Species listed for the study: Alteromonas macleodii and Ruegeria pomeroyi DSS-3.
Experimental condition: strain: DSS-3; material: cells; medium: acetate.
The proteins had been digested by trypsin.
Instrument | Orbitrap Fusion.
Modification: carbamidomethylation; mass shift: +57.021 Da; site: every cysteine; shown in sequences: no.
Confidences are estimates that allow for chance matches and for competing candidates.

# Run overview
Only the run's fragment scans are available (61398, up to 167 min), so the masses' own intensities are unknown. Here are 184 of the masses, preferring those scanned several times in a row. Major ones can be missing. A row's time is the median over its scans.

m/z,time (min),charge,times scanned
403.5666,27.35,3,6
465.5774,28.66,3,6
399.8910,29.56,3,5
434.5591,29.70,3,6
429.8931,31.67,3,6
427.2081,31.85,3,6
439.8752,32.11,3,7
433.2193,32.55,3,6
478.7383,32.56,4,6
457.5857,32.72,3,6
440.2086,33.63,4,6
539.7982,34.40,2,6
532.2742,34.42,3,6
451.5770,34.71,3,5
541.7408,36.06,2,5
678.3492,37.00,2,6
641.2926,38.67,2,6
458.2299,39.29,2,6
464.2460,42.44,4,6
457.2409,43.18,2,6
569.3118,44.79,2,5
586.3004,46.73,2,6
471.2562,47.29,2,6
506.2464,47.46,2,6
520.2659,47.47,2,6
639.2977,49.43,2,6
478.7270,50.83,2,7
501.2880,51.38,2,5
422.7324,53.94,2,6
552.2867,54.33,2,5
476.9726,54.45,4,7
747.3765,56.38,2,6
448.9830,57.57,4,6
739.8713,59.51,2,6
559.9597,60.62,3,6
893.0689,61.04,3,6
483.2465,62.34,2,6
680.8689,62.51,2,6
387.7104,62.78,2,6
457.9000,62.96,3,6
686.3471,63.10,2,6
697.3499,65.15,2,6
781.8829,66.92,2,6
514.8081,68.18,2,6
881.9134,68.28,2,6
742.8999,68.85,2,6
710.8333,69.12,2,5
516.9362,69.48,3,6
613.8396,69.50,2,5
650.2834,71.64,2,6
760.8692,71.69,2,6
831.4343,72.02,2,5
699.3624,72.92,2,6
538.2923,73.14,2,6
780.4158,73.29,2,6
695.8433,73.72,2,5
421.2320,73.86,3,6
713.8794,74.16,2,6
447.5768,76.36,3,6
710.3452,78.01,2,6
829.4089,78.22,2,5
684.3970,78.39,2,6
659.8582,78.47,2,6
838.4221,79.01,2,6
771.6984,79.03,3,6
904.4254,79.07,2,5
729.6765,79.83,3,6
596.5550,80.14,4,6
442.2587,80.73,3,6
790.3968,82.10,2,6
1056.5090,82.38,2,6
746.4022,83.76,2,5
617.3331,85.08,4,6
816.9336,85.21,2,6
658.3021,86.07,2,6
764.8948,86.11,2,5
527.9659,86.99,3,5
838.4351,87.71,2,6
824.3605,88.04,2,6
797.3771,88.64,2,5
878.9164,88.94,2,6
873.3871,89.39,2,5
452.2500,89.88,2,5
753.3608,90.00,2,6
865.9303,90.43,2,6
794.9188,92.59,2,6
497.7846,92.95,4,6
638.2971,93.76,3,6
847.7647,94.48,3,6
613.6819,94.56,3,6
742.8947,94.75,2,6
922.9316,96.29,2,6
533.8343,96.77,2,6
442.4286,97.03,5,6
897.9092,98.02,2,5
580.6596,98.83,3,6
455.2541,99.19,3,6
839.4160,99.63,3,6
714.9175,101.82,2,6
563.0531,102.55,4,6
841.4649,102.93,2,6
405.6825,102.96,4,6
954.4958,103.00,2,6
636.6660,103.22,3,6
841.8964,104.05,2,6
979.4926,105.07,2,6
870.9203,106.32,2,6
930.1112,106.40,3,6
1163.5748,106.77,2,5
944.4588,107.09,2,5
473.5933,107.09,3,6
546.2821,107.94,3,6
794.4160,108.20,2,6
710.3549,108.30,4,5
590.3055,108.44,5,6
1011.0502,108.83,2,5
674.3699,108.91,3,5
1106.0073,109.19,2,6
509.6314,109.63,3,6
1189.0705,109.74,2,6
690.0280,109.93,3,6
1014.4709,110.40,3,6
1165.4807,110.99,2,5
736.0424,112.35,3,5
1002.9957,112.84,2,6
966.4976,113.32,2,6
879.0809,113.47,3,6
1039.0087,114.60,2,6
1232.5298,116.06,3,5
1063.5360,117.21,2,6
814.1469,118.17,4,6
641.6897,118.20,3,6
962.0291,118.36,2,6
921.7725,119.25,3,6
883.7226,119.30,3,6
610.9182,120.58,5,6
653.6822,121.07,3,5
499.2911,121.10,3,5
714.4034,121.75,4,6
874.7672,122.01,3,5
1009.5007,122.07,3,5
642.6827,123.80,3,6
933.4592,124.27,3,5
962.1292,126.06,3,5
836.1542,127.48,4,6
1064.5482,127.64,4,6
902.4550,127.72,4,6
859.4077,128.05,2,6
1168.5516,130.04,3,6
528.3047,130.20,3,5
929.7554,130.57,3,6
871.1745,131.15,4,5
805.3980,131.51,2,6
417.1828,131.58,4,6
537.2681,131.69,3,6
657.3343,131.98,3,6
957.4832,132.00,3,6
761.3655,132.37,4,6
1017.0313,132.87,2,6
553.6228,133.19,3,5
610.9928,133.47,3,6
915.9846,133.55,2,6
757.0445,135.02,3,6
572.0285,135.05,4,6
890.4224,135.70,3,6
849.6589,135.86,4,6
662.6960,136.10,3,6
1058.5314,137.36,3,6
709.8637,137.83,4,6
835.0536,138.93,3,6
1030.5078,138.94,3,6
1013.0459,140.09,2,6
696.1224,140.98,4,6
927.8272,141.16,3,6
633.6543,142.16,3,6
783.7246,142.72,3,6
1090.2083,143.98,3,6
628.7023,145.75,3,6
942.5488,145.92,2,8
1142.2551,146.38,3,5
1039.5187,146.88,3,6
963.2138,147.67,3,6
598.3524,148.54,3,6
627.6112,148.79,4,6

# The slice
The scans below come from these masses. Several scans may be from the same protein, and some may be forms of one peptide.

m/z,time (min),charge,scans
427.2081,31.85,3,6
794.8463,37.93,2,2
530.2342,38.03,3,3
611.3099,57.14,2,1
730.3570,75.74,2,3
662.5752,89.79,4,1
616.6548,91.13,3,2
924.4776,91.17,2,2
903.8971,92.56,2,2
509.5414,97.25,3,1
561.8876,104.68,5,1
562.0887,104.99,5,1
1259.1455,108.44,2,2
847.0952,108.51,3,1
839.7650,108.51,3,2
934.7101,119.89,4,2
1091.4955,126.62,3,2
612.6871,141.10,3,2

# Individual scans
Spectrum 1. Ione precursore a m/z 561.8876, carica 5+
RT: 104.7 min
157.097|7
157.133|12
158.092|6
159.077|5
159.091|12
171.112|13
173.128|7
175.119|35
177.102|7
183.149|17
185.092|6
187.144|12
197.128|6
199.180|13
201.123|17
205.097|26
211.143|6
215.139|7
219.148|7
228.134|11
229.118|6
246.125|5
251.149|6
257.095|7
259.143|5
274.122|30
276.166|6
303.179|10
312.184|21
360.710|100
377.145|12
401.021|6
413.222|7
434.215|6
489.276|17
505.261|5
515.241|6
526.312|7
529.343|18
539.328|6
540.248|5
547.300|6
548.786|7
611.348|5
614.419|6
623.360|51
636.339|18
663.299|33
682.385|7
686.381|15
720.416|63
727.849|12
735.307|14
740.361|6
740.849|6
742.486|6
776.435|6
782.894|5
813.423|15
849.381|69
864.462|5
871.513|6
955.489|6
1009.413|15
Peptide matches: {"FGVGSPLFEHHTTSLVFNDPPLHTR": 0.90}
Fragment annotation:
157.097|7 (unassigned)
157.133|12 (unassigned)
158.092|6 (y1-NH3)
159.077|5 (unassigned)
159.091|12 (unassigned)
171.112|13 (unassigned)
173.128|7 (unassigned)
175.119|35 (y1)
177.102|7 (a2)
183.149|17 (unassigned)
185.092|6 (unassigned)
187.144|12 (unassigned)
197.128|6 (unassigned)
199.180|13 (unassigned)
201.123|17 (unassigned)
205.097|26 (b2)
211.143|6 (unassigned)
215.139|7 (unassigned)
219.148|7 (unassigned)
228.134|11 (unassigned)
229.118|6 (unassigned)
246.125|5 (unassigned)
251.149|6 (unassigned)
257.095|7 (unassigned)
259.143|5 (y2-NH3)
274.122|30 (unassigned)
276.166|6 (y2)
303.179|10 (y5-H2O++)
312.184|21 (y5++)
360.710|100 (y6++)
377.145|12 (internal FND)
401.021|6 (unassigned)
413.222|7 (y3)
434.215|6 (unassigned)
489.276|17 (unassigned)
505.261|5 (unassigned)
515.241|6 (unassigned)
526.312|7 (y4)
529.343|18 (unassigned)
539.328|6 (unassigned)
540.248|5 (unassigned)
547.300|6 (unassigned)
548.786|7 (y9++)
611.348|5 (unassigned)
614.419|6 (unassigned)
623.360|51 (y5)
636.339|18 (unassigned)
663.299|33 (unassigned)
682.385|7 (unassigned)
686.381|15 (unassigned)
720.416|63 (y6)
727.849|12 (unassigned)
735.307|14 (unassigned)
740.361|6 (b14-H2O++)
740.849|6 (unassigned)
742.486|6 (unassigned)
776.435|6 (unassigned)
782.894|5 (unassigned)
813.423|15 (unassigned)
849.381|69 (unassigned)
864.462|5 (unassigned)
871.513|6 (unassigned)
955.489|6 (unassigned)
1009.413|15 (unassigned)

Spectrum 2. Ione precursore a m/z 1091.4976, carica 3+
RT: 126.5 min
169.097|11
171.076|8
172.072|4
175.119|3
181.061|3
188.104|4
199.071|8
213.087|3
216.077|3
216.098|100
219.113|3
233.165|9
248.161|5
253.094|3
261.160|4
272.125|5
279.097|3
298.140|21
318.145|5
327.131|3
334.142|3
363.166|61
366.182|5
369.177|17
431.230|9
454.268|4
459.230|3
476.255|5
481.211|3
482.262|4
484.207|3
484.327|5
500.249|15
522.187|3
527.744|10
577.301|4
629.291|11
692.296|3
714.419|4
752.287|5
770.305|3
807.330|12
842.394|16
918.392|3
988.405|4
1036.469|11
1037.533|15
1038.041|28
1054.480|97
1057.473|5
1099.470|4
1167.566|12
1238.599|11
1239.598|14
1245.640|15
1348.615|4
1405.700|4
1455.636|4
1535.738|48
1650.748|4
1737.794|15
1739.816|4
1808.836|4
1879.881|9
Peptide matches: not identified

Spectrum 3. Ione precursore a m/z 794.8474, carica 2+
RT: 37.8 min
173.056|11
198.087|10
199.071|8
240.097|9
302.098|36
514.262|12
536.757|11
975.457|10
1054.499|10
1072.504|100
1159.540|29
Peptide matches: {"DGEQSPGATMTHTEK": 0.90}
Fragment annotation:
173.056|11 (b2)
198.087|10 (unassigned)
199.071|8 (unassigned)
240.097|9 (unassigned)
302.098|36 (b3)
514.262|12 (y4)
536.757|11 (y10++)
975.457|10 (y9)
1054.499|10 (y10-H2O)
1072.504|100 (y10)
1159.540|29 (y11)

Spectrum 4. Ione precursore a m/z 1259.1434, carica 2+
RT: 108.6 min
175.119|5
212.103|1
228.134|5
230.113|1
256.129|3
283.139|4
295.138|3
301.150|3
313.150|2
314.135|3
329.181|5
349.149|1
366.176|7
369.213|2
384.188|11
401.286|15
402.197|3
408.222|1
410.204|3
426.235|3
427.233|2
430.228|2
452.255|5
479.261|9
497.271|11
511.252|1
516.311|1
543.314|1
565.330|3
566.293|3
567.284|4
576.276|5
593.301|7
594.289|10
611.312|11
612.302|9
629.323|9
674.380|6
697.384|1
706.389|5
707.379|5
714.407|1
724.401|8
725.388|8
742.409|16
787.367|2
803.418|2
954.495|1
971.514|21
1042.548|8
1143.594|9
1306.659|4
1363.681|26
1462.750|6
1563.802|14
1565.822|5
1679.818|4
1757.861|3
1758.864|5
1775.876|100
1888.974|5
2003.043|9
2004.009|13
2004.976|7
Peptide matches: {"AGATTINIPDTVGYTAPAESADLIR": 0.98}
Fragment annotation:
175.119|5 (y1)
212.103|1 (internal GAT-H2O)
228.134|5 (internal IN)
230.113|1 (internal GAT)
256.129|3 (unassigned)
283.139|4 (b4-H2O)
295.138|3 (unassigned)
301.150|3 (b4)
313.150|2 (unassigned)
314.135|3 (internal PDT)
329.181|5 (internal TIN)
349.149|1 (unassigned)
366.176|7 (unassigned)
369.213|2 (unassigned)
384.188|11 (b5-H2O)
401.286|15 (y3)
402.197|3 (b5)
408.222|1 (unassigned)
410.204|3 (unassigned)
426.235|3 (unassigned)
427.233|2 (unassigned)
430.228|2 (internal TTIN)
452.255|5 (unassigned)
479.261|9 (unassigned)
497.271|11 (b6-H2O)
511.252|1 (unassigned)
516.311|1 (y4)
543.314|1 (unassigned)
565.330|3 (unassigned)
566.293|3 (unassigned)
567.284|4 (unassigned)
576.276|5 (unassigned)
593.301|7 (unassigned)
594.289|10 (unassigned)
611.312|11 (b7-H2O)
612.302|9 (b7-NH3)
629.323|9 (b7)
674.380|6 (y6)
697.384|1 (unassigned)
706.389|5 (unassigned)
707.379|5 (unassigned)
714.407|1 (unassigned)
724.401|8 (b8-H2O)
725.388|8 (b8-NH3)
742.409|16 (b8)
787.367|2 (unassigned)
803.418|2 (y7)
954.495|1 (b10)
971.514|21 (y9)
1042.548|8 (y10)
1143.594|9 (y11)
1306.659|4 (y12)
1363.681|26 (y13)
1462.750|6 (y14)
1563.802|14 (y15)
1565.822|5 (unassigned)
1679.818|4 (unassigned)
1757.861|3 (y17-H2O)
1758.864|5 (y17-NH3)
1775.876|100 (y17)
1888.974|5 (y18)
2003.043|9 (unassigned)
2004.009|13 (unassigned)
2004.976|7 (unassigned)

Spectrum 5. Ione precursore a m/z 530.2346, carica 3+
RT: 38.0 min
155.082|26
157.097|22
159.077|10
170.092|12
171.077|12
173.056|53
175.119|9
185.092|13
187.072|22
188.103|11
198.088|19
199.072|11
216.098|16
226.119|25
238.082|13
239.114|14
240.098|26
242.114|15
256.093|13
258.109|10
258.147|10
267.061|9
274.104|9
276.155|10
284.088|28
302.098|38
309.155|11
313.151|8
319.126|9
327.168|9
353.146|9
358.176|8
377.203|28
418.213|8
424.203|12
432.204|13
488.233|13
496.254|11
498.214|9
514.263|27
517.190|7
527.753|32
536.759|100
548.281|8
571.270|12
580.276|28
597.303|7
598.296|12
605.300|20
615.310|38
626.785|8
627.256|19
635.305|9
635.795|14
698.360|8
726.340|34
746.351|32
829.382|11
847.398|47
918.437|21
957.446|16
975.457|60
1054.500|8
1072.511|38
Same neutral mass as scan 3, at another charge and at about the same time. Shared peaks include scan 3's b2, b3, y4, y9, y10 and y10++.
Peptide matches: {"DGEQSPGATMTHTEK": 0.99}
Fragment annotation:
155.082|26 (internal PG)
157.097|22 (internal SP-CO)
159.077|10 (internal GE-CO)
170.092|12 (unassigned)
171.077|12 (unassigned)
173.056|53 (b2)
175.119|9 (unassigned)
185.092|13 (internal SP)
187.072|22 (internal GE)
188.103|11 (internal QS-CO)
198.088|19 (internal QS-H2O)
199.072|11 (unassigned)
216.098|16 (internal QS)
226.119|25 (internal PGA)
238.082|13 (unassigned)
239.114|14 (internal TH)
240.098|26 (internal EQ-H2O)
242.114|15 (internal SPG)
256.093|13 (unassigned)
258.109|10 (internal EQ)
258.147|10 (y2-H2O)
267.061|9 (unassigned)
274.104|9 (a3)
276.155|10 (y2)
284.088|28 (b3-H2O)
302.098|38 (b3)
309.155|11 (unassigned)
313.151|8 (internal QSP)
319.126|9 (unassigned)
327.168|9 (internal PGAT)
353.146|9 (unassigned)
358.176|8 (unassigned)
377.203|28 (y3)
418.213|8 (unassigned)
424.203|12 (y7++)
432.204|13 (unassigned)
488.233|13 (y9++)
496.254|11 (y4-H2O)
498.214|9 (unassigned)
514.263|27 (y4)
517.190|7 (b5)
527.753|32 (y10-H2O++)
536.759|100 (y10++)
548.281|8 (unassigned)
571.270|12 (y11-H2O++)
580.276|28 (y11++)
597.303|7 (y5-H2O)
598.296|12 (unassigned)
605.300|20 (unassigned)
615.310|38 (y5)
626.785|8 (unassigned)
627.256|19 (unassigned)
635.305|9 (y12-H2O++)
635.795|14 (y12-NH3++)
698.360|8 (unassigned)
726.340|34 (unassigned)
746.351|32 (y6)
829.382|11 (y7-H2O)
847.398|47 (y7)
918.437|21 (y8)
957.446|16 (y9-H2O)
975.457|60 (y9)
1054.500|8 (y10-H2O)
1072.511|38 (y10)

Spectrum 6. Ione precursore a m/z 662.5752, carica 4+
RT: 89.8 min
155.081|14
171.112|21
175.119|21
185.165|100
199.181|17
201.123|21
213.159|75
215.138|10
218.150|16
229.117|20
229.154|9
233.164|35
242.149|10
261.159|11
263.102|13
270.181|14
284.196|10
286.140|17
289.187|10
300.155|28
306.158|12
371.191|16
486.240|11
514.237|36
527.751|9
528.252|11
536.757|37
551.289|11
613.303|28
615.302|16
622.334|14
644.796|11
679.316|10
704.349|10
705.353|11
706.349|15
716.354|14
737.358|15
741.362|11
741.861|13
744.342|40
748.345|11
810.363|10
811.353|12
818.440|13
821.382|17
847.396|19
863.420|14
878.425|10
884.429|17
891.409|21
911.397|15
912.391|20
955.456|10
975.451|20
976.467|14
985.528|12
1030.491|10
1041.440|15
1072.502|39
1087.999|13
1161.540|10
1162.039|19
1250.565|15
Against scan 5, the neutral mass is about 1058.59 Da heavier. The peaks in common include scan 5's y5, y7, y9, y10 and y10++.
Peptide matches: {"VLIFDTTLRDGEQSPGATMTHTEK": 0.90}
Fragment annotation:
155.081|14 (unassigned)
171.112|21 (unassigned)
175.119|21 (unassigned)
185.165|100 (a2)
199.181|17 (unassigned)
201.123|21 (unassigned)
213.159|75 (b2)
215.138|10 (unassigned)
218.150|16 (unassigned)
229.117|20 (unassigned)
229.154|9 (unassigned)
233.164|35 (unassigned)
242.149|10 (unassigned)
261.159|11 (unassigned)
263.102|13 (unassigned)
270.181|14 (unassigned)
284.196|10 (unassigned)
286.140|17 (unassigned)
289.187|10 (unassigned)
300.155|28 (unassigned)
306.158|12 (unassigned)
371.191|16 (unassigned)
486.240|11 (unassigned)
514.237|36 (unassigned)
527.751|9 (y10-H2O++)
528.252|11 (y10-NH3++)
536.757|37 (y10++)
551.289|11 (unassigned)
613.303|28 (unassigned)
615.302|16 (y5)
622.334|14 (unassigned)
644.796|11 (unassigned)
679.316|10 (unassigned)
704.349|10 (unassigned)
705.353|11 (unassigned)
706.349|15 (unassigned)
716.354|14 (unassigned)
737.358|15 (unassigned)
741.362|11 (unassigned)
741.861|13 (unassigned)
744.342|40 (unassigned)
748.345|11 (unassigned)
810.363|10 (unassigned)
811.353|12 (unassigned)
818.440|13 (unassigned)
821.382|17 (unassigned)
847.396|19 (y7)
863.420|14 (unassigned)
878.425|10 (unassigned)
884.429|17 (unassigned)
891.409|21 (unassigned)
911.397|15 (unassigned)
912.391|20 (unassigned)
955.456|10 (unassigned)
975.451|20 (y9)
976.467|14 (unassigned)
985.528|12 (unassigned)
1030.491|10 (y19++)
1041.440|15 (unassigned)
1072.502|39 (y10)
1087.999|13 (y20++)
1161.540|10 (y21++)
1162.039|19 (y21++ isotope)
1250.565|15 (unassigned)

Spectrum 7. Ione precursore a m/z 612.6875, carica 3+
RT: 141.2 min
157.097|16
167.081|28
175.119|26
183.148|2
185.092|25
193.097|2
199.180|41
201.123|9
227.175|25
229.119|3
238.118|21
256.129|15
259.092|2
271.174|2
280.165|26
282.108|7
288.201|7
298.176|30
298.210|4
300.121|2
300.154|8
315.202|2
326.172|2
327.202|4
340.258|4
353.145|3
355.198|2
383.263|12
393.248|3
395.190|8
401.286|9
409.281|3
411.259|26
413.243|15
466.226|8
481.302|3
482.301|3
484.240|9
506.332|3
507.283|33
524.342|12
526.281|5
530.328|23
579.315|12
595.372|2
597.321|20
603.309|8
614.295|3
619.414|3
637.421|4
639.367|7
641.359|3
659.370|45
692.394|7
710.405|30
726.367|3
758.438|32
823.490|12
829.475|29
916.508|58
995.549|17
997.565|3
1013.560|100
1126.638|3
Peptide matches: {"LLADPSLLPSAVEEILR": 0.99}
Fragment annotation:
157.097|16 (internal PS-CO)
167.081|28 (internal PS-H2O)
175.119|26 (y1)
183.148|2 (unassigned)
185.092|25 (internal PS)
193.097|2 (unassigned)
199.180|41 (a2)
201.123|9 (internal SL)
227.175|25 (b2)
229.119|3 (internal VE)
238.118|21 (internal PSA-H2O)
256.129|15 (internal PSA)
259.092|2 (internal EE)
271.174|2 (y2-NH3)
280.165|26 (internal PSL-H2O)
282.108|7 (unassigned)
288.201|7 (y2)
298.176|30 (internal PSL)
298.210|4 (b3)
300.121|2 (unassigned)
300.154|8 (internal LAD)
315.202|2 (unassigned)
326.172|2 (unassigned)
327.202|4 (unassigned)
340.258|4 (unassigned)
353.145|3 (unassigned)
355.198|2 (internal PSAV)
383.263|12 (unassigned)
393.248|3 (unassigned)
395.190|8 (unassigned)
401.286|9 (y3)
409.281|3 (unassigned)
411.259|26 (internal PSLL)
413.243|15 (unassigned)
466.226|8 (unassigned)
481.302|3 (unassigned)
482.301|3 (unassigned)
484.240|9 (internal PSAVE)
506.332|3 (unassigned)
507.283|33 (y9++)
524.342|12 (unassigned)
526.281|5 (unassigned)
530.328|23 (y4)
579.315|12 (b6-H2O)
595.372|2 (unassigned)
597.321|20 (b6)
603.309|8 (unassigned)
614.295|3 (unassigned)
619.414|3 (unassigned)
637.421|4 (unassigned)
639.367|7 (unassigned)
641.359|3 (y5-H2O)
659.370|45 (y5)
692.394|7 (b7-H2O)
710.405|30 (b7)
726.367|3 (unassigned)
758.438|32 (y6)
823.490|12 (b8)
829.475|29 (y7)
916.508|58 (y8)
995.549|17 (y9-H2O)
997.565|3 (unassigned)
1013.560|100 (y9)
1126.638|3 (y10)

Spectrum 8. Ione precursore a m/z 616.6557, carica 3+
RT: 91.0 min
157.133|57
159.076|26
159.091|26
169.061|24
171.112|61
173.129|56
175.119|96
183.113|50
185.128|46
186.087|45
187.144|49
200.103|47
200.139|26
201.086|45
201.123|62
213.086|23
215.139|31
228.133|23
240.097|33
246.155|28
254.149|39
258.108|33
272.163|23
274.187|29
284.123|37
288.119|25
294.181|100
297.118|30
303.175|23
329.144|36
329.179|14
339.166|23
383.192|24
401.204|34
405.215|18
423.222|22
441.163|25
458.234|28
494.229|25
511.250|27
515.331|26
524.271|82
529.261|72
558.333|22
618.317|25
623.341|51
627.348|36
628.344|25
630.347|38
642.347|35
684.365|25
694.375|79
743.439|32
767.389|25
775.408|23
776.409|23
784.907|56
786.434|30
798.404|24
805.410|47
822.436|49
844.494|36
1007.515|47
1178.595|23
Peptide matches: {"LSAEQLAQGQQAVTEFK": 0.99}
Fragment annotation:
157.133|57 (unassigned)
159.076|26 (unassigned)
159.091|26 (unassigned)
169.061|24 (unassigned)
171.112|61 (unassigned)
173.129|56 (a2)
175.119|96 (unassigned)
183.113|50 (b2-H2O)
185.128|46 (unassigned)
186.087|45 (unassigned)
187.144|49 (unassigned)
200.103|47 (unassigned)
200.139|26 (unassigned)
201.086|45 (unassigned)
201.123|62 (b2)
213.086|23 (unassigned)
215.139|31 (unassigned)
228.133|23 (unassigned)
240.097|33 (unassigned)
246.155|28 (unassigned)
254.149|39 (b3-H2O)
258.108|33 (unassigned)
272.163|23 (b3)
274.187|29 (unassigned)
284.123|37 (unassigned)
288.119|25 (internal SAE)
294.181|100 (y2)
297.118|30 (unassigned)
303.175|23 (unassigned)
329.144|36 (internal AEQ)
329.179|14 (unassigned)
339.166|23 (unassigned)
383.192|24 (b4-H2O)
401.204|34 (b4)
405.215|18 (y3-H2O)
423.222|22 (y3)
441.163|25 (unassigned)
458.234|28 (unassigned)
494.229|25 (unassigned)
511.250|27 (b5-H2O)
515.331|26 (unassigned)
524.271|82 (y4)
529.261|72 (b5)
558.333|22 (unassigned)
618.317|25 (unassigned)
623.341|51 (y5)
627.348|36 (unassigned)
628.344|25 (unassigned)
630.347|38 (unassigned)
642.347|35 (b6)
684.365|25 (unassigned)
694.375|79 (y6)
743.439|32 (unassigned)
767.389|25 (unassigned)
775.408|23 (unassigned)
776.409|23 (unassigned)
784.907|56 (unassigned)
786.434|30 (unassigned)
798.404|24 (unassigned)
805.410|47 (y7-NH3)
822.436|49 (y7)
844.494|36 (unassigned)
1007.515|47 (y9)
1178.595|23 (unassigned)

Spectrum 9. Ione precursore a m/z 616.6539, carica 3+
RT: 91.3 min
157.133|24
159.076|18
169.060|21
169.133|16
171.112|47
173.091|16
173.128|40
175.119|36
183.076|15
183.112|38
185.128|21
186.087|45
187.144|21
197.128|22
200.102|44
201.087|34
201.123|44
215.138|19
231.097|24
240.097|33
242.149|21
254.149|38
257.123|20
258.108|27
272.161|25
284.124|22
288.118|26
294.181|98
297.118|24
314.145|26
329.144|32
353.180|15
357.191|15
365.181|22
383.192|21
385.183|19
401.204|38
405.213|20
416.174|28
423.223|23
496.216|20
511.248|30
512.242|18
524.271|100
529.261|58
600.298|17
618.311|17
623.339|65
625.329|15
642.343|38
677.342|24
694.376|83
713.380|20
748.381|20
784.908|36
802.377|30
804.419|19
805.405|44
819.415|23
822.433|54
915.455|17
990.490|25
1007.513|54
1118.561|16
Same precursor as scan 8 and at about the same time. The peaks in common include that scan's b6, y2, y3, y4, y5, y6, y7 and y9.
Peptide matches: {"LSAEQLAQGQQAVTEFK": 0.99}
Fragment annotation:
157.133|24 (internal LA-CO)
159.076|18 (internal SA)
169.060|21 (unassigned)
169.133|16 (unassigned)
171.112|47 (internal AV)
173.091|16 (internal AE-CO)
173.128|40 (a2)
175.119|36 (unassigned)
183.076|15 (internal AE-H2O)
183.112|38 (b2-H2O)
185.128|21 (internal LA)
186.087|45 (internal QG)
187.144|21 (unassigned)
197.128|22 (unassigned)
200.102|44 (internal AQ)
201.087|34 (internal AE)
201.123|44 (b2)
215.138|19 (unassigned)
231.097|24 (internal TE)
240.097|33 (internal EQ-H2O)
242.149|21 (internal QL)
254.149|38 (b3-H2O)
257.123|20 (internal QQ)
258.108|27 (internal EQ)
272.161|25 (b3)
284.124|22 (unassigned)
288.118|26 (internal SAE)
294.181|98 (y2)
297.118|24 (unassigned)
314.145|26 (internal QGQ)
329.144|32 (internal AEQ)
353.180|15 (unassigned)
357.191|15 (unassigned)
365.181|22 (unassigned)
383.192|21 (b4-H2O)
385.183|19 (internal AQGQ)
401.204|38 (b4)
405.213|20 (y3-H2O)
416.174|28 (internal SAEQ)
423.223|23 (y3)
496.216|20 (unassigned)
511.248|30 (b5-H2O)
512.242|18 (unassigned)
524.271|100 (y4)
529.261|58 (b5)
600.298|17 (unassigned)
618.311|17 (unassigned)
623.339|65 (y5)
625.329|15 (unassigned)
642.343|38 (b6)
677.342|24 (y6-NH3)
694.376|83 (y6)
713.380|20 (b7)
748.381|20 (unassigned)
784.908|36 (unassigned)
802.377|30 (unassigned)
804.419|19 (y7-H2O)
805.405|44 (y7-NH3)
819.415|23 (unassigned)
822.433|54 (y7)
915.455|17 (unassigned)
990.490|25 (y9-NH3)
1007.513|54 (y9)
1118.561|16 (unassigned)

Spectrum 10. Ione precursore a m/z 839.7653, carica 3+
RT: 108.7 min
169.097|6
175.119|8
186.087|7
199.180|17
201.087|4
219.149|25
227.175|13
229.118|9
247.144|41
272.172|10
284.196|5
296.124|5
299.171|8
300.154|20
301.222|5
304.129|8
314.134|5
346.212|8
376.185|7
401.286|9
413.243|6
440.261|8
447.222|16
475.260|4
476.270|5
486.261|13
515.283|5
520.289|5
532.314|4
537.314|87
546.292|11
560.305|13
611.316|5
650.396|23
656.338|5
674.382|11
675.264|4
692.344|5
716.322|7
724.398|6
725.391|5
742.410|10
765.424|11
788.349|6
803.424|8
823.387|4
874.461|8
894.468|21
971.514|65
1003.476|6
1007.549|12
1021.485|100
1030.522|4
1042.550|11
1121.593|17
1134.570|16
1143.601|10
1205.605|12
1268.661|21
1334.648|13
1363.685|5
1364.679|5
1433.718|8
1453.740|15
The same neutral mass as scan 4, in a different charge state and at about the same time. Shared peaks include scan 4's y1, y3, y6, y7, y9, y10, y11 and y13.
Peptide matches: {"AGATTINIPDTVGYTAPAESADLIR": 0.90}
Fragment annotation:
169.097|6 (unassigned)
175.119|8 (y1)
186.087|7 (unassigned)
199.180|17 (unassigned)
201.087|4 (unassigned)
219.149|25 (unassigned)
227.175|13 (unassigned)
229.118|9 (unassigned)
247.144|41 (unassigned)
272.172|10 (unassigned)
284.196|5 (unassigned)
296.124|5 (internal PDT-H2O)
299.171|8 (unassigned)
300.154|20 (internal ADL)
301.222|5 (unassigned)
304.129|8 (unassigned)
314.134|5 (internal PDT)
346.212|8 (unassigned)
376.185|7 (unassigned)
401.286|9 (y3)
413.243|6 (unassigned)
440.261|8 (unassigned)
447.222|16 (unassigned)
475.260|4 (unassigned)
476.270|5 (unassigned)
486.261|13 (y9++)
515.283|5 (b6)
520.289|5 (unassigned)
532.314|4 (unassigned)
537.314|87 (unassigned)
546.292|11 (unassigned)
560.305|13 (unassigned)
611.316|5 (b7-H2O)
650.396|23 (unassigned)
656.338|5 (unassigned)
674.382|11 (y6)
675.264|4 (unassigned)
692.344|5 (unassigned)
716.322|7 (unassigned)
724.398|6 (b8-H2O)
725.391|5 (unassigned)
742.410|10 (b8)
765.424|11 (unassigned)
788.349|6 (unassigned)
803.424|8 (y7)
823.387|4 (unassigned)
874.461|8 (y8)
894.468|21 (unassigned)
971.514|65 (y9)
1003.476|6 (unassigned)
1007.549|12 (unassigned)
1021.485|100 (unassigned)
1030.522|4 (unassigned)
1042.550|11 (y10)
1121.593|17 (unassigned)
1134.570|16 (unassigned)
1143.601|10 (y11)
1205.605|12 (unassigned)
1268.661|21 (unassigned)
1334.648|13 (unassigned)
1363.685|5 (y13)
1364.679|5 (y13 isotope)
1433.718|8 (unassigned)
1453.740|15 (unassigned)
Probably co-isolated: ILGQFNLEDIPPAPR (2+, m/z 840.46): b2 (227.18) | y2 (272.17) | b3 (284.20) | y4 (440.26) | y5 (537.31) | y6 (650.40) | y7 (765.42) | y8 (894.47) | y9 (1007.55) | b9 (1030.52) | y10 (1121.59) | y11 (1268.66) | y13 (1453.74)

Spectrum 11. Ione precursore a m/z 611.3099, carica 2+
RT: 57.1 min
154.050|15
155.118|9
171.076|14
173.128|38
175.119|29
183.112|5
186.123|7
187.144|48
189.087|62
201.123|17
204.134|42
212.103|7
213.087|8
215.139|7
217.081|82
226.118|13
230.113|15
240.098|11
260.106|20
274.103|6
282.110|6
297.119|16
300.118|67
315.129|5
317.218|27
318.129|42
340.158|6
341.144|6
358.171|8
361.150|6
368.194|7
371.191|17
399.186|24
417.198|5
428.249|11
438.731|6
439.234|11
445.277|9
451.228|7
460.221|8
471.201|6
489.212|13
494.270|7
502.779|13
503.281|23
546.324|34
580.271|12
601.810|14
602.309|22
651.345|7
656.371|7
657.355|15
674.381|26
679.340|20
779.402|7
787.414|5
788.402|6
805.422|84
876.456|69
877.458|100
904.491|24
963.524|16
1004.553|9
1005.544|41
Peptide matches: {"SETVMQTQIGK": 0.99}
Fragment annotation:
154.050|15 (unassigned)
155.118|9 (unassigned)
171.076|14 (unassigned)
173.128|38 (internal TV-CO)
175.119|29 (unassigned)
183.112|5 (internal TV-H2O)
186.123|7 (y2-H2O)
187.144|48 (unassigned)
189.087|62 (a2)
201.123|17 (internal TV)
204.134|42 (y2)
212.103|7 (internal QT-H2O)
213.087|8 (unassigned)
215.139|7 (unassigned)
217.081|82 (b2)
226.118|13 (unassigned)
230.113|15 (internal QT)
240.098|11 (unassigned)
260.106|20 (internal MQ)
274.103|6 (unassigned)
282.110|6 (unassigned)
297.119|16 (unassigned)
300.118|67 (b3-H2O)
315.129|5 (unassigned)
317.218|27 (y3)
318.129|42 (b3)
340.158|6 (internal QTQ-H2O)
341.144|6 (unassigned)
358.171|8 (internal QTQ)
361.150|6 (unassigned)
368.194|7 (unassigned)
371.191|17 (unassigned)
399.186|24 (b4-H2O)
417.198|5 (b4)
428.249|11 (y4-NH3)
438.731|6 (unassigned)
439.234|11 (unassigned)
445.277|9 (y4)
451.228|7 (unassigned)
460.221|8 (internal TVMQ)
471.201|6 (unassigned)
489.212|13 (internal MQTQ)
494.270|7 (y9-H2O++)
502.779|13 (unassigned)
503.281|23 (unassigned)
546.324|34 (y5)
580.271|12 (unassigned)
601.810|14 (unassigned)
602.309|22 (p-H2O++)
651.345|7 (unassigned)
656.371|7 (y6-H2O)
657.355|15 (y6-NH3)
674.381|26 (y6)
679.340|20 (unassigned)
779.402|7 (unassigned)
787.414|5 (y7-H2O)
788.402|6 (y7-NH3)
805.422|84 (y7)
876.456|69 (unassigned)
877.458|100 (unassigned)
904.491|24 (y8)
963.524|16 (unassigned)
1004.553|9 (unassigned)
1005.544|41 (y9)
Probably co-isolated: TIKPQYALER (2+, m/z 609.84): y1 (175.12) | b2 (215.14) | y5 (651.35) | y6 (779.40) | y7 (876.46) | y8 (1004.55)

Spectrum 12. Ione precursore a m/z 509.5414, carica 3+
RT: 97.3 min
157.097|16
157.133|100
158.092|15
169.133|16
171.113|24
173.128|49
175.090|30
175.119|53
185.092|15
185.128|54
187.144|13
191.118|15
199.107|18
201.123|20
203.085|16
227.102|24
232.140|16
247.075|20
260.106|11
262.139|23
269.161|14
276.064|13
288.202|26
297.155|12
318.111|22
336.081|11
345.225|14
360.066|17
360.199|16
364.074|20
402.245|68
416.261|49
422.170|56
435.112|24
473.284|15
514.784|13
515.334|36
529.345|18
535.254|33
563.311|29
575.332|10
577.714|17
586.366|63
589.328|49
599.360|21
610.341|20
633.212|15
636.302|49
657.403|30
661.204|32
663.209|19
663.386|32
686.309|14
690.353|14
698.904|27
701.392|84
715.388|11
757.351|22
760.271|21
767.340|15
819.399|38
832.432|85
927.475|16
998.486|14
Peptide matches: unknown

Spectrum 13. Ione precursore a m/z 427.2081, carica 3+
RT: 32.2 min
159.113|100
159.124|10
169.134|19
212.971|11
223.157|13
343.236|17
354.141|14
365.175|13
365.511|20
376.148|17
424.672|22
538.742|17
Peptide matches: unassigned

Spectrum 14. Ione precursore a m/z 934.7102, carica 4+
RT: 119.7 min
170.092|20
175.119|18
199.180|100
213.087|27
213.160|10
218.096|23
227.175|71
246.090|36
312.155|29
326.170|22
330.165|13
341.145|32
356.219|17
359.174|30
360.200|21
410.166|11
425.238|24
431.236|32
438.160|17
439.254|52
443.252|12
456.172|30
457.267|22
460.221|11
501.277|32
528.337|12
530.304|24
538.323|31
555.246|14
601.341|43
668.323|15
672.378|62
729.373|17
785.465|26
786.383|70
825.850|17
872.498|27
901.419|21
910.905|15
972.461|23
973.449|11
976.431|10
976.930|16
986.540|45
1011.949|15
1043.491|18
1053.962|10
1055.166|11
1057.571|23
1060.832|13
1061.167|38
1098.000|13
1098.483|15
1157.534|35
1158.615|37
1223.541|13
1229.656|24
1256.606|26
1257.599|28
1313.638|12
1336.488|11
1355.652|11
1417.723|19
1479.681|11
Peptide matches: {"LIETVPGADDVIFATHCHNDLGMATANSLAAVAGGAR": 0.99}
Fragment annotation:
170.092|20 (unassigned)
175.119|18 (y1)
199.180|100 (a2)
213.087|27 (unassigned)
213.160|10 (internal VI)
218.096|23 (unassigned)
227.175|71 (b2)
246.090|36 (unassigned)
312.155|29 (internal ETV-H2O)
326.170|22 (unassigned)
330.165|13 (internal ETV)
341.145|32 (internal PGAD)
356.219|17 (b3)
359.174|30 (unassigned)
360.200|21 (y4)
410.166|11 (unassigned)
425.238|24 (unassigned)
431.236|32 (y5)
438.160|17 (unassigned)
439.254|52 (b4-H2O)
443.252|12 (internal IETV)
456.172|30 (internal PGADD)
457.267|22 (b4)
460.221|11 (unassigned)
501.277|32 (unassigned)
528.337|12 (unassigned)
530.304|24 (y6)
538.323|31 (b5-H2O)
555.246|14 (unassigned)
601.341|43 (y7)
668.323|15 (unassigned)
672.378|62 (y8)
729.373|17 (unassigned)
785.465|26 (y9)
786.383|70 (unassigned)
825.850|17 (unassigned)
872.498|27 (y10)
901.419|21 (unassigned)
910.905|15 (unassigned)
972.461|23 (unassigned)
973.449|11 (unassigned)
976.431|10 (unassigned)
976.930|16 (unassigned)
986.540|45 (y11)
1011.949|15 (unassigned)
1043.491|18 (unassigned)
1053.962|10 (unassigned)
1055.166|11 (unassigned)
1057.571|23 (y12)
1060.832|13 (y32+++)
1061.167|38 (y32+++ isotope)
1098.000|13 (unassigned)
1098.483|15 (unassigned)
1157.534|35 (unassigned)
1158.615|37 (y13)
1223.541|13 (unassigned)
1229.656|24 (y14)
1256.606|26 (unassigned)
1257.599|28 (unassigned)
1313.638|12 (y26++)
1336.488|11 (unassigned)
1355.652|11 (unassigned)
1417.723|19 (y16)
1479.681|11 (unassigned)

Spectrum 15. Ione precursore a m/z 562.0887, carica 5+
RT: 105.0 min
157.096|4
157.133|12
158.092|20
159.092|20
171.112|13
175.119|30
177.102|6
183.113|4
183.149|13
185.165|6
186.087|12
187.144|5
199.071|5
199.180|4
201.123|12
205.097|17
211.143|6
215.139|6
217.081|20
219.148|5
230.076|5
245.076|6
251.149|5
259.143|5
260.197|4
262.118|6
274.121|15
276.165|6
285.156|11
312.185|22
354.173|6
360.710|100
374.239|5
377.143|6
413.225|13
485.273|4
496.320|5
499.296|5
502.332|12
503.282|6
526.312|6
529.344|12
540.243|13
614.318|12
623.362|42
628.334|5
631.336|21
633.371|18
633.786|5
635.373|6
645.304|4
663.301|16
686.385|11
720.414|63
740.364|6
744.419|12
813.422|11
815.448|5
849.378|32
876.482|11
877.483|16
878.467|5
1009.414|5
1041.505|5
Peptide matches: {"FGVGSPLFEHHTTSLVFNDPPLHTR selected as M+1": 0.90}
Fragment annotation:
157.096|4 (internal GV)
157.133|12 (unassigned)
158.092|20 (y1-NH3)
159.092|20 (unassigned)
171.112|13 (unassigned)
175.119|30 (y1)
177.102|6 (a2)
183.113|4 (internal SL-H2O)
183.149|13 (internal PL-CO)
185.165|6 (unassigned)
186.087|12 (unassigned)
187.144|5 (unassigned)
199.071|5 (unassigned)
199.180|4 (unassigned)
201.123|12 (internal SL)
205.097|17 (b2)
211.143|6 (internal PL)
215.139|6 (unassigned)
217.081|20 (unassigned)
219.148|5 (unassigned)
230.076|5 (internal ND)
245.076|6 (unassigned)
251.149|5 (internal LH)
259.143|5 (y2-NH3)
260.197|4 (unassigned)
262.118|6 (internal FN)
274.121|15 (unassigned)
276.165|6 (y2)
285.156|11 (unassigned)
312.185|22 (y5++)
354.173|6 (unassigned)
360.710|100 (y6++)
374.239|5 (unassigned)
377.143|6 (internal FND)
413.225|13 (y3)
485.273|4 (unassigned)
496.320|5 (unassigned)
499.296|5 (unassigned)
502.332|12 (unassigned)
503.282|6 (unassigned)
526.312|6 (y4)
529.344|12 (unassigned)
540.243|13 (unassigned)
614.318|12 (unassigned)
623.362|42 (y5)
628.334|5 (unassigned)
631.336|21 (unassigned)
633.371|18 (unassigned)
633.786|5 (unassigned)
635.373|6 (unassigned)
645.304|4 (unassigned)
663.301|16 (unassigned)
686.385|11 (unassigned)
720.414|63 (y6)
740.364|6 (unassigned)
744.419|12 (unassigned)
813.422|11 (unassigned)
815.448|5 (unassigned)
849.378|32 (unassigned)
876.482|11 (unassigned)
877.483|16 (unassigned)
878.467|5 (unassigned)
1009.414|5 (unassigned)
1041.505|5 (unassigned)

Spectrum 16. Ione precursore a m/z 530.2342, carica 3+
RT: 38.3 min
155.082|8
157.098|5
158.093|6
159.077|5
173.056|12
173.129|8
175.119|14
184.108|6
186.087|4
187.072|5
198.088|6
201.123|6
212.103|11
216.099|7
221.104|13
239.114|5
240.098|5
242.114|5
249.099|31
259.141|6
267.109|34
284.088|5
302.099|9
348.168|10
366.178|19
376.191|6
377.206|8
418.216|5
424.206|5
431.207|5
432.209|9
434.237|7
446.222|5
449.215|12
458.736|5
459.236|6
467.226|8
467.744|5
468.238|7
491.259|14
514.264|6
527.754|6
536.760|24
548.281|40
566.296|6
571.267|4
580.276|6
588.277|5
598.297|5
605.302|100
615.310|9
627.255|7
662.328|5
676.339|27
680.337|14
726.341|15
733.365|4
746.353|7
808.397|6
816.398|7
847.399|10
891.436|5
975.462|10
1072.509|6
The same neutral mass as scan 3, in a different charge state. The peaks in common include scan 3's b2, b3, y4, y9, y10 and y10++.
Peptide matches: {"DGEQSPGATMTHTEK": 0.99}
Fragment annotation:
155.082|8 (unassigned)
157.098|5 (unassigned)
158.093|6 (unassigned)
159.077|5 (unassigned)
173.056|12 (b2)
173.129|8 (unassigned)
175.119|14 (unassigned)
184.108|6 (unassigned)
186.087|4 (unassigned)
187.072|5 (unassigned)
198.088|6 (unassigned)
201.123|6 (unassigned)
212.103|11 (unassigned)
216.099|7 (unassigned)
221.104|13 (unassigned)
239.114|5 (unassigned)
240.098|5 (unassigned)
242.114|5 (unassigned)
249.099|31 (unassigned)
259.141|6 (unassigned)
267.109|34 (unassigned)
284.088|5 (b3-H2O)
302.099|9 (b3)
348.168|10 (unassigned)
366.178|19 (unassigned)
376.191|6 (unassigned)
377.206|8 (y3)
418.216|5 (unassigned)
424.206|5 (y7++)
431.207|5 (unassigned)
432.209|9 (unassigned)
434.237|7 (unassigned)
446.222|5 (unassigned)
449.215|12 (unassigned)
458.736|5 (unassigned)
459.236|6 (unassigned)
467.226|8 (unassigned)
467.744|5 (unassigned)
468.238|7 (unassigned)
491.259|14 (unassigned)
514.264|6 (y4)
527.754|6 (y10-H2O++)
536.760|24 (y10++)
548.281|40 (unassigned)
566.296|6 (unassigned)
571.267|4 (y11-H2O++)
580.276|6 (y11++)
588.277|5 (unassigned)
598.297|5 (unassigned)
605.302|100 (unassigned)
615.310|9 (y5)
627.255|7 (unassigned)
662.328|5 (unassigned)
676.339|27 (unassigned)
680.337|14 (unassigned)
726.341|15 (unassigned)
733.365|4 (unassigned)
746.353|7 (y6)
808.397|6 (unassigned)
816.398|7 (unassigned)
847.399|10 (y7)
891.436|5 (unassigned)
975.462|10 (y9)
1072.509|6 (y10)
Probably co-isolated: EHVTVNAGTAGGGGTTR (3+, m/z 528.93): y1 (175.12) | b2 (267.11) | b3 (366.18) | y4 (434.24) | b4 (467.23) | y5 (491.26) | y6 (548.28) | b5 (566.30) | y7 (605.30) | y8 (676.34) | b6 (680.34) | b8 (808.40)

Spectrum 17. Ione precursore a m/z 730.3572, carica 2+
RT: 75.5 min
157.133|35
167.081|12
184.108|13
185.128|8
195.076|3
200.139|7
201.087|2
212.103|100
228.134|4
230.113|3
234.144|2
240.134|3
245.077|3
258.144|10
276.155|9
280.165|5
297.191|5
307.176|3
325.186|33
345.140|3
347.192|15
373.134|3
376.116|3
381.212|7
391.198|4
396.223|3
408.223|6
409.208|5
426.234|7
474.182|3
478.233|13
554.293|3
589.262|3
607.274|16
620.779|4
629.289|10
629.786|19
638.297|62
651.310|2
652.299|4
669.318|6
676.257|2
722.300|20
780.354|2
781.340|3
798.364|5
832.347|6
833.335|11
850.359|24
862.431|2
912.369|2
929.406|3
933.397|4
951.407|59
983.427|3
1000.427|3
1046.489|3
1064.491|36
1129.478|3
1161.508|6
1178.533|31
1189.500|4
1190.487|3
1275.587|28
Peptide matches: {"AIPNLTQDEMAEK": 0.99}
Fragment annotation:
157.133|35 (a2)
167.081|12 (unassigned)
184.108|13 (internal PN-CO)
185.128|8 (b2)
195.076|3 (unassigned)
200.139|7 (internal NL-CO)
201.087|2 (internal AE)
212.103|100 (internal PN)
228.134|4 (internal NL)
230.113|3 (internal TQ)
234.144|2 (unassigned)
240.134|3 (unassigned)
245.077|3 (internal DE)
258.144|10 (y2-H2O)
276.155|9 (y2)
280.165|5 (unassigned)
297.191|5 (unassigned)
307.176|3 (unassigned)
325.186|33 (internal IPN)
345.140|3 (internal TQD)
347.192|15 (y3)
373.134|3 (internal QDE)
376.116|3 (internal DEM)
381.212|7 (unassigned)
391.198|4 (unassigned)
396.223|3 (b4)
408.223|6 (unassigned)
409.208|5 (unassigned)
426.234|7 (internal PNLT)
474.182|3 (internal TQDE)
478.233|13 (y4)
554.293|3 (internal PNLTQ)
589.262|3 (y5-H2O)
607.274|16 (y5)
620.779|4 (unassigned)
629.289|10 (y11-H2O++)
629.786|19 (y11-NH3++)
638.297|62 (y11++)
651.310|2 (unassigned)
652.299|4 (unassigned)
669.318|6 (internal PNLTQD)
676.257|2 (unassigned)
722.300|20 (y6)
780.354|2 (unassigned)
781.340|3 (unassigned)
798.364|5 (unassigned)
832.347|6 (y7-H2O)
833.335|11 (y7-NH3)
850.359|24 (y7)
862.431|2 (unassigned)
912.369|2 (unassigned)
929.406|3 (unassigned)
933.397|4 (y8-H2O)
951.407|59 (y8)
983.427|3 (unassigned)
1000.427|3 (unassigned)
1046.489|3 (y9-H2O)
1064.491|36 (y9)
1129.478|3 (unassigned)
1161.508|6 (y10-NH3)
1178.533|31 (y10)
1189.500|4 (unassigned)
1190.487|3 (unassigned)
1275.587|28 (y11)

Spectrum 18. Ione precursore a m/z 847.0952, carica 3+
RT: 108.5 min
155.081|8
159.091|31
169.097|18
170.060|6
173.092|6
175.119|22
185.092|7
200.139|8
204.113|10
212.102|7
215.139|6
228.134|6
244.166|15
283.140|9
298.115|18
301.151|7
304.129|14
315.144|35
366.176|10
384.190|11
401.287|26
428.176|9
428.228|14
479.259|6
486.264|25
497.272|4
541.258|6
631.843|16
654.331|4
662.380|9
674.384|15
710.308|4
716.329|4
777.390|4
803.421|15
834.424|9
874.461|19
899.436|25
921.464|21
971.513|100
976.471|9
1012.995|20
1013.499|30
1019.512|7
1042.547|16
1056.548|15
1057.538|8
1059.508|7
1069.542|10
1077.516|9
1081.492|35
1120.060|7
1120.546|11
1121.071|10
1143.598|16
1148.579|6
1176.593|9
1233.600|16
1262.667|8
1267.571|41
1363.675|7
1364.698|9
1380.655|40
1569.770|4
Relative to scan 10, the neutral mass is about 21.99 Da heavier. Recurring here: that scan's y6, y7, y8, y9, y9++, y10, y11 and y13.
Peptide matches: {"AGATTINIPDTVGYTAPAESADLIR with a sodium ion in place of a proton (+21.982 Da); the site is not settled": 0.90}
Fragment annotation:
155.081|8 (internal AT-H2O)
159.091|31 (unassigned)
169.097|18 (internal AP)
170.060|6 (unassigned)
173.092|6 (internal AT)
175.119|22 (y1)
185.092|7 (unassigned)
200.139|8 (internal IN-CO)
204.113|10 (unassigned)
212.102|7 (unassigned)
215.139|6 (internal TI)
228.134|6 (internal IN)
244.166|15 (unassigned)
283.140|9 (b4-H2O)
298.115|18 (unassigned)
301.151|7 (b4)
304.129|14 (unassigned)
315.144|35 (unassigned)
366.176|10 (unassigned)
384.190|11 (b5-H2O)
401.287|26 (y3)
428.176|9 (unassigned)
428.228|14 (unassigned)
479.259|6 (unassigned)
486.264|25 (y9++)
497.272|4 (b6-H2O)
541.258|6 (unassigned)
631.843|16 (unassigned)
654.331|4 (unassigned)
662.380|9 (unassigned)
674.384|15 (y6)
710.308|4 (unassigned)
716.329|4 (unassigned)
777.390|4 (unassigned)
803.421|15 (y7)
834.424|9 (unassigned)
874.461|19 (y8)
899.436|25 (y17++)
921.464|21 (unassigned)
971.513|100 (y9)
976.471|9 (b10)
1012.995|20 (y19++)
1013.499|30 (y19++ isotope)
1019.512|7 (unassigned)
1042.547|16 (y10)
1056.548|15 (unassigned)
1057.538|8 (unassigned)
1059.508|7 (b11-H2O)
1069.542|10 (y20++)
1077.516|9 (b11)
1081.492|35 (unassigned)
1120.060|7 (y21++)
1120.546|11 (unassigned)
1121.071|10 (unassigned)
1143.598|16 (y11)
1148.579|6 (unassigned)
1176.593|9 (b12)
1233.600|16 (b13)
1262.667|8 (unassigned)
1267.571|41 (unassigned)
1363.675|7 (y13)
1364.698|9 (unassigned)
1380.655|40 (unassigned)
1569.770|4 (unassigned)

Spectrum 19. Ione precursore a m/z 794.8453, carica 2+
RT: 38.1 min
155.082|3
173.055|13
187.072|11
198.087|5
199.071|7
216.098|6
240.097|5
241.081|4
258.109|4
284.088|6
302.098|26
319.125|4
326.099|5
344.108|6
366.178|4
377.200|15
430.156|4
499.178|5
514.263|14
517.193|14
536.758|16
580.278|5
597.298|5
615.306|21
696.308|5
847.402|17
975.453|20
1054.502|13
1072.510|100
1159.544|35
Same precursor as scan 3 and at about the same time. Recurring here: scan 3's b2, b3, y4, y9, y10, y10++ and y11.
Peptide matches: {"DGEQSPGATMTHTEK": 0.99}
Fragment annotation:
155.082|3 (internal PG)
173.055|13 (b2)
187.072|11 (internal GE)
198.087|5 (internal QS-H2O)
199.071|7 (unassigned)
216.098|6 (internal QS)
240.097|5 (internal EQ-H2O)
241.081|4 (unassigned)
258.109|4 (internal EQ)
284.088|6 (b3-H2O)
302.098|26 (b3)
319.125|4 (unassigned)
326.099|5 (unassigned)
344.108|6 (unassigned)
366.178|4 (unassigned)
377.200|15 (y3)
430.156|4 (b4)
499.178|5 (b5-H2O)
514.263|14 (y4)
517.193|14 (b5)
536.758|16 (y10++)
580.278|5 (y11++)
597.298|5 (y5-H2O)
615.306|21 (y5)
696.308|5 (unassigned)
847.402|17 (y7)
975.453|20 (y9)
1054.502|13 (y10-H2O)
1072.510|100 (y10)
1159.544|35 (y11)

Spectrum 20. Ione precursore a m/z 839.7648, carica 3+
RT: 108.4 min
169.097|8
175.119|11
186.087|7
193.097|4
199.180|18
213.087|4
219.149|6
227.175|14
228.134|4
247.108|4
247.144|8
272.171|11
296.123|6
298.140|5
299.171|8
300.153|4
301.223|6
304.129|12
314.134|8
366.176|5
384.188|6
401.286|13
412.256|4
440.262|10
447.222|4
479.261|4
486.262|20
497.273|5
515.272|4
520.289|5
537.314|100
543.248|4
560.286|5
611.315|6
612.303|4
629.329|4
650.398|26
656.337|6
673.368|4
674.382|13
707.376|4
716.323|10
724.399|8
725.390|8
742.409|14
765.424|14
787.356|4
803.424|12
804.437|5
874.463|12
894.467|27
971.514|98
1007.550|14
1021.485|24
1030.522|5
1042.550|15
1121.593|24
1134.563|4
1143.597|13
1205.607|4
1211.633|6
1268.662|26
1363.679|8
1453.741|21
The same neutral mass as scan 4, at another charge and at about the same time. Shared peaks include that scan's y1, y3, y6, y7, y9, y10, y11 and y13.
Peptide matches: {"AGATTINIPDTVGYTAPAESADLIR": 0.99}
Fragment annotation:
169.097|8 (unassigned)
175.119|11 (y1)
186.087|7 (unassigned)
193.097|4 (unassigned)
199.180|18 (unassigned)
213.087|4 (unassigned)
219.149|6 (unassigned)
227.175|14 (unassigned)
228.134|4 (unassigned)
247.108|4 (unassigned)
247.144|8 (unassigned)
272.171|11 (unassigned)
296.123|6 (internal PDT-H2O)
298.140|5 (internal PAE)
299.171|8 (unassigned)
300.153|4 (internal ADL)
301.223|6 (unassigned)
304.129|12 (unassigned)
314.134|8 (internal PDT)
366.176|5 (unassigned)
384.188|6 (b5-H2O)
401.286|13 (y3)
412.256|4 (unassigned)
440.262|10 (unassigned)
447.222|4 (unassigned)
479.261|4 (unassigned)
486.262|20 (y9++)
497.273|5 (b6-H2O)
515.272|4 (unassigned)
520.289|5 (unassigned)
537.314|100 (unassigned)
543.248|4 (unassigned)
560.286|5 (unassigned)
611.315|6 (b7-H2O)
612.303|4 (b7-NH3)
629.329|4 (b7)
650.398|26 (unassigned)
656.337|6 (unassigned)
673.368|4 (unassigned)
674.382|13 (y6)
707.376|4 (unassigned)
716.323|10 (unassigned)
724.399|8 (b8-H2O)
725.390|8 (unassigned)
742.409|14 (b8)
765.424|14 (unassigned)
787.356|4 (unassigned)
803.424|12 (y7)
804.437|5 (unassigned)
874.463|12 (y8)
894.467|27 (unassigned)
971.514|98 (y9)
1007.550|14 (unassigned)
1021.485|24 (unassigned)
1030.522|5 (unassigned)
1042.550|15 (y10)
1121.593|24 (unassigned)
1134.563|4 (unassigned)
1143.597|13 (y11)
1205.607|4 (unassigned)
1211.633|6 (b13)
1268.662|26 (unassigned)
1363.679|8 (y13)
1453.741|21 (unassigned)
Probably co-isolated: ILGQFNLEDIPPAPR (2+, m/z 840.46): b2 (227.18) | y2 (272.17) | b4 (412.26) | y4 (440.26) | y5 (537.31) | y6 (650.40) | b6 (673.37) | y7 (765.42) | y8 (894.47) | y9 (1007.55) | b9 (1030.52) | y10 (1121.59) | y11 (1268.66) | y13 (1453.74)

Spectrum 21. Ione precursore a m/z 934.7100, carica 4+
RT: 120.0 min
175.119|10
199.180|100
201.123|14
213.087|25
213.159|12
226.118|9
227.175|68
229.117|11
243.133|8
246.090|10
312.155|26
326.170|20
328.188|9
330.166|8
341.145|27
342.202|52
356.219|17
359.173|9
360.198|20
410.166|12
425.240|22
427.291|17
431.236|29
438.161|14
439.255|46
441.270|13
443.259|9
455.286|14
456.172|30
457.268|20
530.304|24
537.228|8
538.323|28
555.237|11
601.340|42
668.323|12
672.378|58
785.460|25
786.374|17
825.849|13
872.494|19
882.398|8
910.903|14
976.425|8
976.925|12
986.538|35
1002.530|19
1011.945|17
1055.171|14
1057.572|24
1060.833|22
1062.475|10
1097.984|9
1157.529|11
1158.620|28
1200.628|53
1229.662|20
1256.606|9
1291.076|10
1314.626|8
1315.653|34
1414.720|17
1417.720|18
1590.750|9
Same precursor as scan 14 and at about the same time. Recurring here: that scan's y9, y10, y11, y12, y13, y14, y16 and y32+++.
Peptide matches: {"LIETVPGADDVIFATHCHNDLGMATANSLAAVAGGAR": 0.90}
Fragment annotation:
175.119|10 (y1)
199.180|100 (a2)
201.123|14 (internal TV)
213.087|25 (unassigned)
213.159|12 (internal VI)
226.118|9 (internal PGA)
227.175|68 (b2)
229.117|11 (internal DL)
243.133|8 (internal IE)
246.090|10 (unassigned)
312.155|26 (internal ETV-H2O)
326.170|20 (unassigned)
328.188|9 (internal DVI)
330.166|8 (internal ETV)
341.145|27 (internal PGAD)
342.202|52 (unassigned)
356.219|17 (b3)
359.173|9 (unassigned)
360.198|20 (y4)
410.166|12 (unassigned)
425.240|22 (unassigned)
427.291|17 (unassigned)
431.236|29 (y5)
438.161|14 (unassigned)
439.255|46 (b4-H2O)
441.270|13 (unassigned)
443.259|9 (unassigned)
455.286|14 (unassigned)
456.172|30 (internal PGADD)
457.268|20 (b4)
530.304|24 (y6)
537.228|8 (unassigned)
538.323|28 (b5-H2O)
555.237|11 (internal PGADDV)
601.340|42 (y7)
668.323|12 (unassigned)
672.378|58 (y8)
785.460|25 (y9)
786.374|17 (unassigned)
825.849|13 (unassigned)
872.494|19 (y10)
882.398|8 (unassigned)
910.903|14 (unassigned)
976.425|8 (unassigned)
976.925|12 (unassigned)
986.538|35 (y11)
1002.530|19 (unassigned)
1011.945|17 (unassigned)
1055.171|14 (unassigned)
1057.572|24 (y12)
1060.833|22 (y32+++)
1062.475|10 (unassigned)
1097.984|9 (unassigned)
1157.529|11 (unassigned)
1158.620|28 (y13)
1200.628|53 (unassigned)
1229.662|20 (y14)
1256.606|9 (unassigned)
1291.076|10 (unassigned)
1314.626|8 (unassigned)
1315.653|34 (unassigned)
1414.720|17 (unassigned)
1417.720|18 (y16)
1590.750|9 (y32++)
Probably co-isolated: LLDIVDPTPQTVDALMK (2+, m/z 935.00): b3 (342.20) | b4 (455.29) | y9 (1002.53) | y11 (1200.63) | y12 (1315.65) | y13 (1414.72)

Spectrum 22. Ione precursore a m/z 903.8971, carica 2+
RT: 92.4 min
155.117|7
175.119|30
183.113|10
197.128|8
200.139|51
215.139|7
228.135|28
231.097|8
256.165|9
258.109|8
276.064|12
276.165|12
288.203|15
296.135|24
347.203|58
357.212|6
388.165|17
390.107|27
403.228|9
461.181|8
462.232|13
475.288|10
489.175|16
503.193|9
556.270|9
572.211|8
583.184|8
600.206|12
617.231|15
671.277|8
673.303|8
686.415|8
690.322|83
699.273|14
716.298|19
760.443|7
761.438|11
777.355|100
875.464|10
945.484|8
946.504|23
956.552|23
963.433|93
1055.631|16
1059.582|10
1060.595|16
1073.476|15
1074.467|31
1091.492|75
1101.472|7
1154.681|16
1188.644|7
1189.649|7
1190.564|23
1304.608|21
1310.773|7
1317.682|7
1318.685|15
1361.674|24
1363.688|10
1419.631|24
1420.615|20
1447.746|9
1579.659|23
Peptide matches: {"NLCDNVQWSPMDATR": 0.99}
Fragment annotation:
155.117|7 (unassigned)
175.119|30 (y1)
183.113|10 (unassigned)
197.128|8 (unassigned)
200.139|51 (a2)
215.139|7 (unassigned)
228.135|28 (b2)
231.097|8 (unassigned)
256.165|9 (unassigned)
258.109|8 (unassigned)
276.064|12 (internal CD)
276.165|12 (y2)
288.203|15 (unassigned)
296.135|24 (unassigned)
347.203|58 (y3)
357.212|6 (unassigned)
388.165|17 (b3)
390.107|27 (internal CDN)
403.228|9 (unassigned)
461.181|8 (unassigned)
462.232|13 (y4)
475.288|10 (unassigned)
489.175|16 (internal CDNV)
503.193|9 (b4)
556.270|9 (unassigned)
572.211|8 (unassigned)
583.184|8 (unassigned)
600.206|12 (b5-NH3)
617.231|15 (b5)
671.277|8 (unassigned)
673.303|8 (y6-NH3)
686.415|8 (unassigned)
690.322|83 (y6)
699.273|14 (b6-NH3)
716.298|19 (b6)
760.443|7 (unassigned)
761.438|11 (unassigned)
777.355|100 (y7)
875.464|10 (unassigned)
945.484|8 (unassigned)
946.504|23 (unassigned)
956.552|23 (unassigned)
963.433|93 (y8)
1055.631|16 (unassigned)
1059.582|10 (unassigned)
1060.595|16 (unassigned)
1073.476|15 (y9-H2O)
1074.467|31 (y9-NH3)
1091.492|75 (y9)
1101.472|7 (unassigned)
1154.681|16 (unassigned)
1188.644|7 (unassigned)
1189.649|7 (unassigned)
1190.564|23 (y10)
1304.608|21 (y11)
1310.773|7 (unassigned)
1317.682|7 (unassigned)
1318.685|15 (unassigned)
1361.674|24 (unassigned)
1363.688|10 (unassigned)
1419.631|24 (y12)
1420.615|20 (unassigned)
1447.746|9 (unassigned)
1579.659|23 (y13)

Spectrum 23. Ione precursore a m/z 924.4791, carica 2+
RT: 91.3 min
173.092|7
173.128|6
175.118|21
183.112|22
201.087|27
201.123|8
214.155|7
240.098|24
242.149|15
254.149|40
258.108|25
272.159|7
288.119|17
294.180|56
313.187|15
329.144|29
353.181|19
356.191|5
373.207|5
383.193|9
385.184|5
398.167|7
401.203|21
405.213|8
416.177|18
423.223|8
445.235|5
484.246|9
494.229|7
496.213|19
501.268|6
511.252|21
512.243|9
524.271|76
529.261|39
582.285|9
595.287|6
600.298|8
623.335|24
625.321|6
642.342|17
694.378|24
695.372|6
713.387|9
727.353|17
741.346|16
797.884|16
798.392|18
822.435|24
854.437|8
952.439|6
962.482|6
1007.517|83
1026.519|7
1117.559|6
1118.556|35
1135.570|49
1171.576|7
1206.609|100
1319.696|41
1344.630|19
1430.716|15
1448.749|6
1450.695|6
The same neutral mass as scan 8, in a different charge state and at about the same time. The peaks in common include scan 8's b6, y2, y3, y4, y5, y6, y7 and y9.
Peptide matches: {"LSAEQLAQGQQAVTEFK": 0.99}
Fragment annotation:
173.092|7 (internal AE-CO)
173.128|6 (a2)
175.118|21 (unassigned)
183.112|22 (b2-H2O)
201.087|27 (internal AE)
201.123|8 (b2)
214.155|7 (internal QL-CO)
240.098|24 (internal EQ-H2O)
242.149|15 (internal QL)
254.149|40 (b3-H2O)
258.108|25 (internal EQ)
272.159|7 (b3)
288.119|17 (internal SAE)
294.180|56 (y2)
313.187|15 (internal QLA)
329.144|29 (internal AEQ)
353.181|19 (unassigned)
356.191|5 (unassigned)
373.207|5 (a4)
383.193|9 (b4-H2O)
385.184|5 (internal AQGQ)
398.167|7 (unassigned)
401.203|21 (b4)
405.213|8 (y3-H2O)
416.177|18 (internal SAEQ)
423.223|8 (y3)
445.235|5 (unassigned)
484.246|9 (unassigned)
494.229|7 (unassigned)
496.213|19 (unassigned)
501.268|6 (a5)
511.252|21 (b5-H2O)
512.243|9 (unassigned)
524.271|76 (y4)
529.261|39 (b5)
582.285|9 (unassigned)
595.287|6 (unassigned)
600.298|8 (unassigned)
623.335|24 (y5)
625.321|6 (b6-NH3)
642.342|17 (b6)
694.378|24 (y6)
695.372|6 (b7-H2O)
713.387|9 (b7)
727.353|17 (unassigned)
741.346|16 (unassigned)
797.884|16 (unassigned)
798.392|18 (unassigned)
822.435|24 (y7)
854.437|8 (unassigned)
952.439|6 (unassigned)
962.482|6 (unassigned)
1007.517|83 (y9)
1026.519|7 (b10)
1117.559|6 (y10-H2O)
1118.556|35 (y10-NH3)
1135.570|49 (y10)
1171.576|7 (unassigned)
1206.609|100 (y11)
1319.696|41 (y12)
1344.630|19 (unassigned)
1430.716|15 (y13-NH3)
1448.749|6 (unassigned)
1450.695|6 (unassigned)

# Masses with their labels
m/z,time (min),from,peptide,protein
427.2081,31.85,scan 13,not assigned,-
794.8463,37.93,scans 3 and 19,DGEQSPGATMTHTEK,leuA
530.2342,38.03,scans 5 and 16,DGEQSPGATMTHTEK,leuA
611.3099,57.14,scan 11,SETVMQTQIGK,Cytochrome P450 family protein (Q5LSZ2)
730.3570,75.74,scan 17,AIPNLTQDEMAEK,leuA
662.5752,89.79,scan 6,VLIFDTTLRDGEQSPGATMTHTEK,leuA
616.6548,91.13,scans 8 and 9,LSAEQLAQGQQAVTEFK,Cytochrome P450 family protein (Q5LSZ2)
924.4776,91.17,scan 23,LSAEQLAQGQQAVTEFK,Cytochrome P450 family protein (Q5LSZ2)
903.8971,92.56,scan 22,NLCDNVQWSPMDATR,leuA
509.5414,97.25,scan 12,not assigned,-
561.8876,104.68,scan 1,FGVGSPLFEHHTTSLVFNDPPLHTR,Cytochrome P450 family protein (Q5LSZ2)
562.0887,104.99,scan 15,FGVGSPLFEHHTTSLVFNDPPLHTR selected as M+1,Cytochrome P450 family protein (Q5LSZ2)
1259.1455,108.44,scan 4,AGATTINIPDTVGYTAPAESADLIR,leuA
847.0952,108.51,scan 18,AGATTINIPDTVGYTAPAESADLIR + a sodium ion in place of a proton (+21.982 Da) (site open),leuA
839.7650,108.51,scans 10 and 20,AGATTINIPDTVGYTAPAESADLIR,leuA
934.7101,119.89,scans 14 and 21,LIETVPGADDVIFATHCHNDLGMATANSLAAVAGGAR,leuA
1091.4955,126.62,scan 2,not assigned,-
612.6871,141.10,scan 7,LLADPSLLPSAVEEILR,Cytochrome P450 family protein (Q5LSZ2)

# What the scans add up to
- Scans 1, 7, 8, 9, 11, 15 and 23: 4 peptides of Cytochrome P450 family protein (SPO1622, Q5LSZ2). These scans cover residues 25-35, 100-124, 206-222 and 298-314 of its 430 residues.
- Scans 3, 4, 5, 6, 10, 14, 16, 17, 18, 19, 20, 21 and 22: 6 peptides of 2-isopropylmalate synthase (leuA, Q5LWC0). These scans cover residues 10-33, 113-125, 135-149, 165-189 and 191-227 of its 524 residues.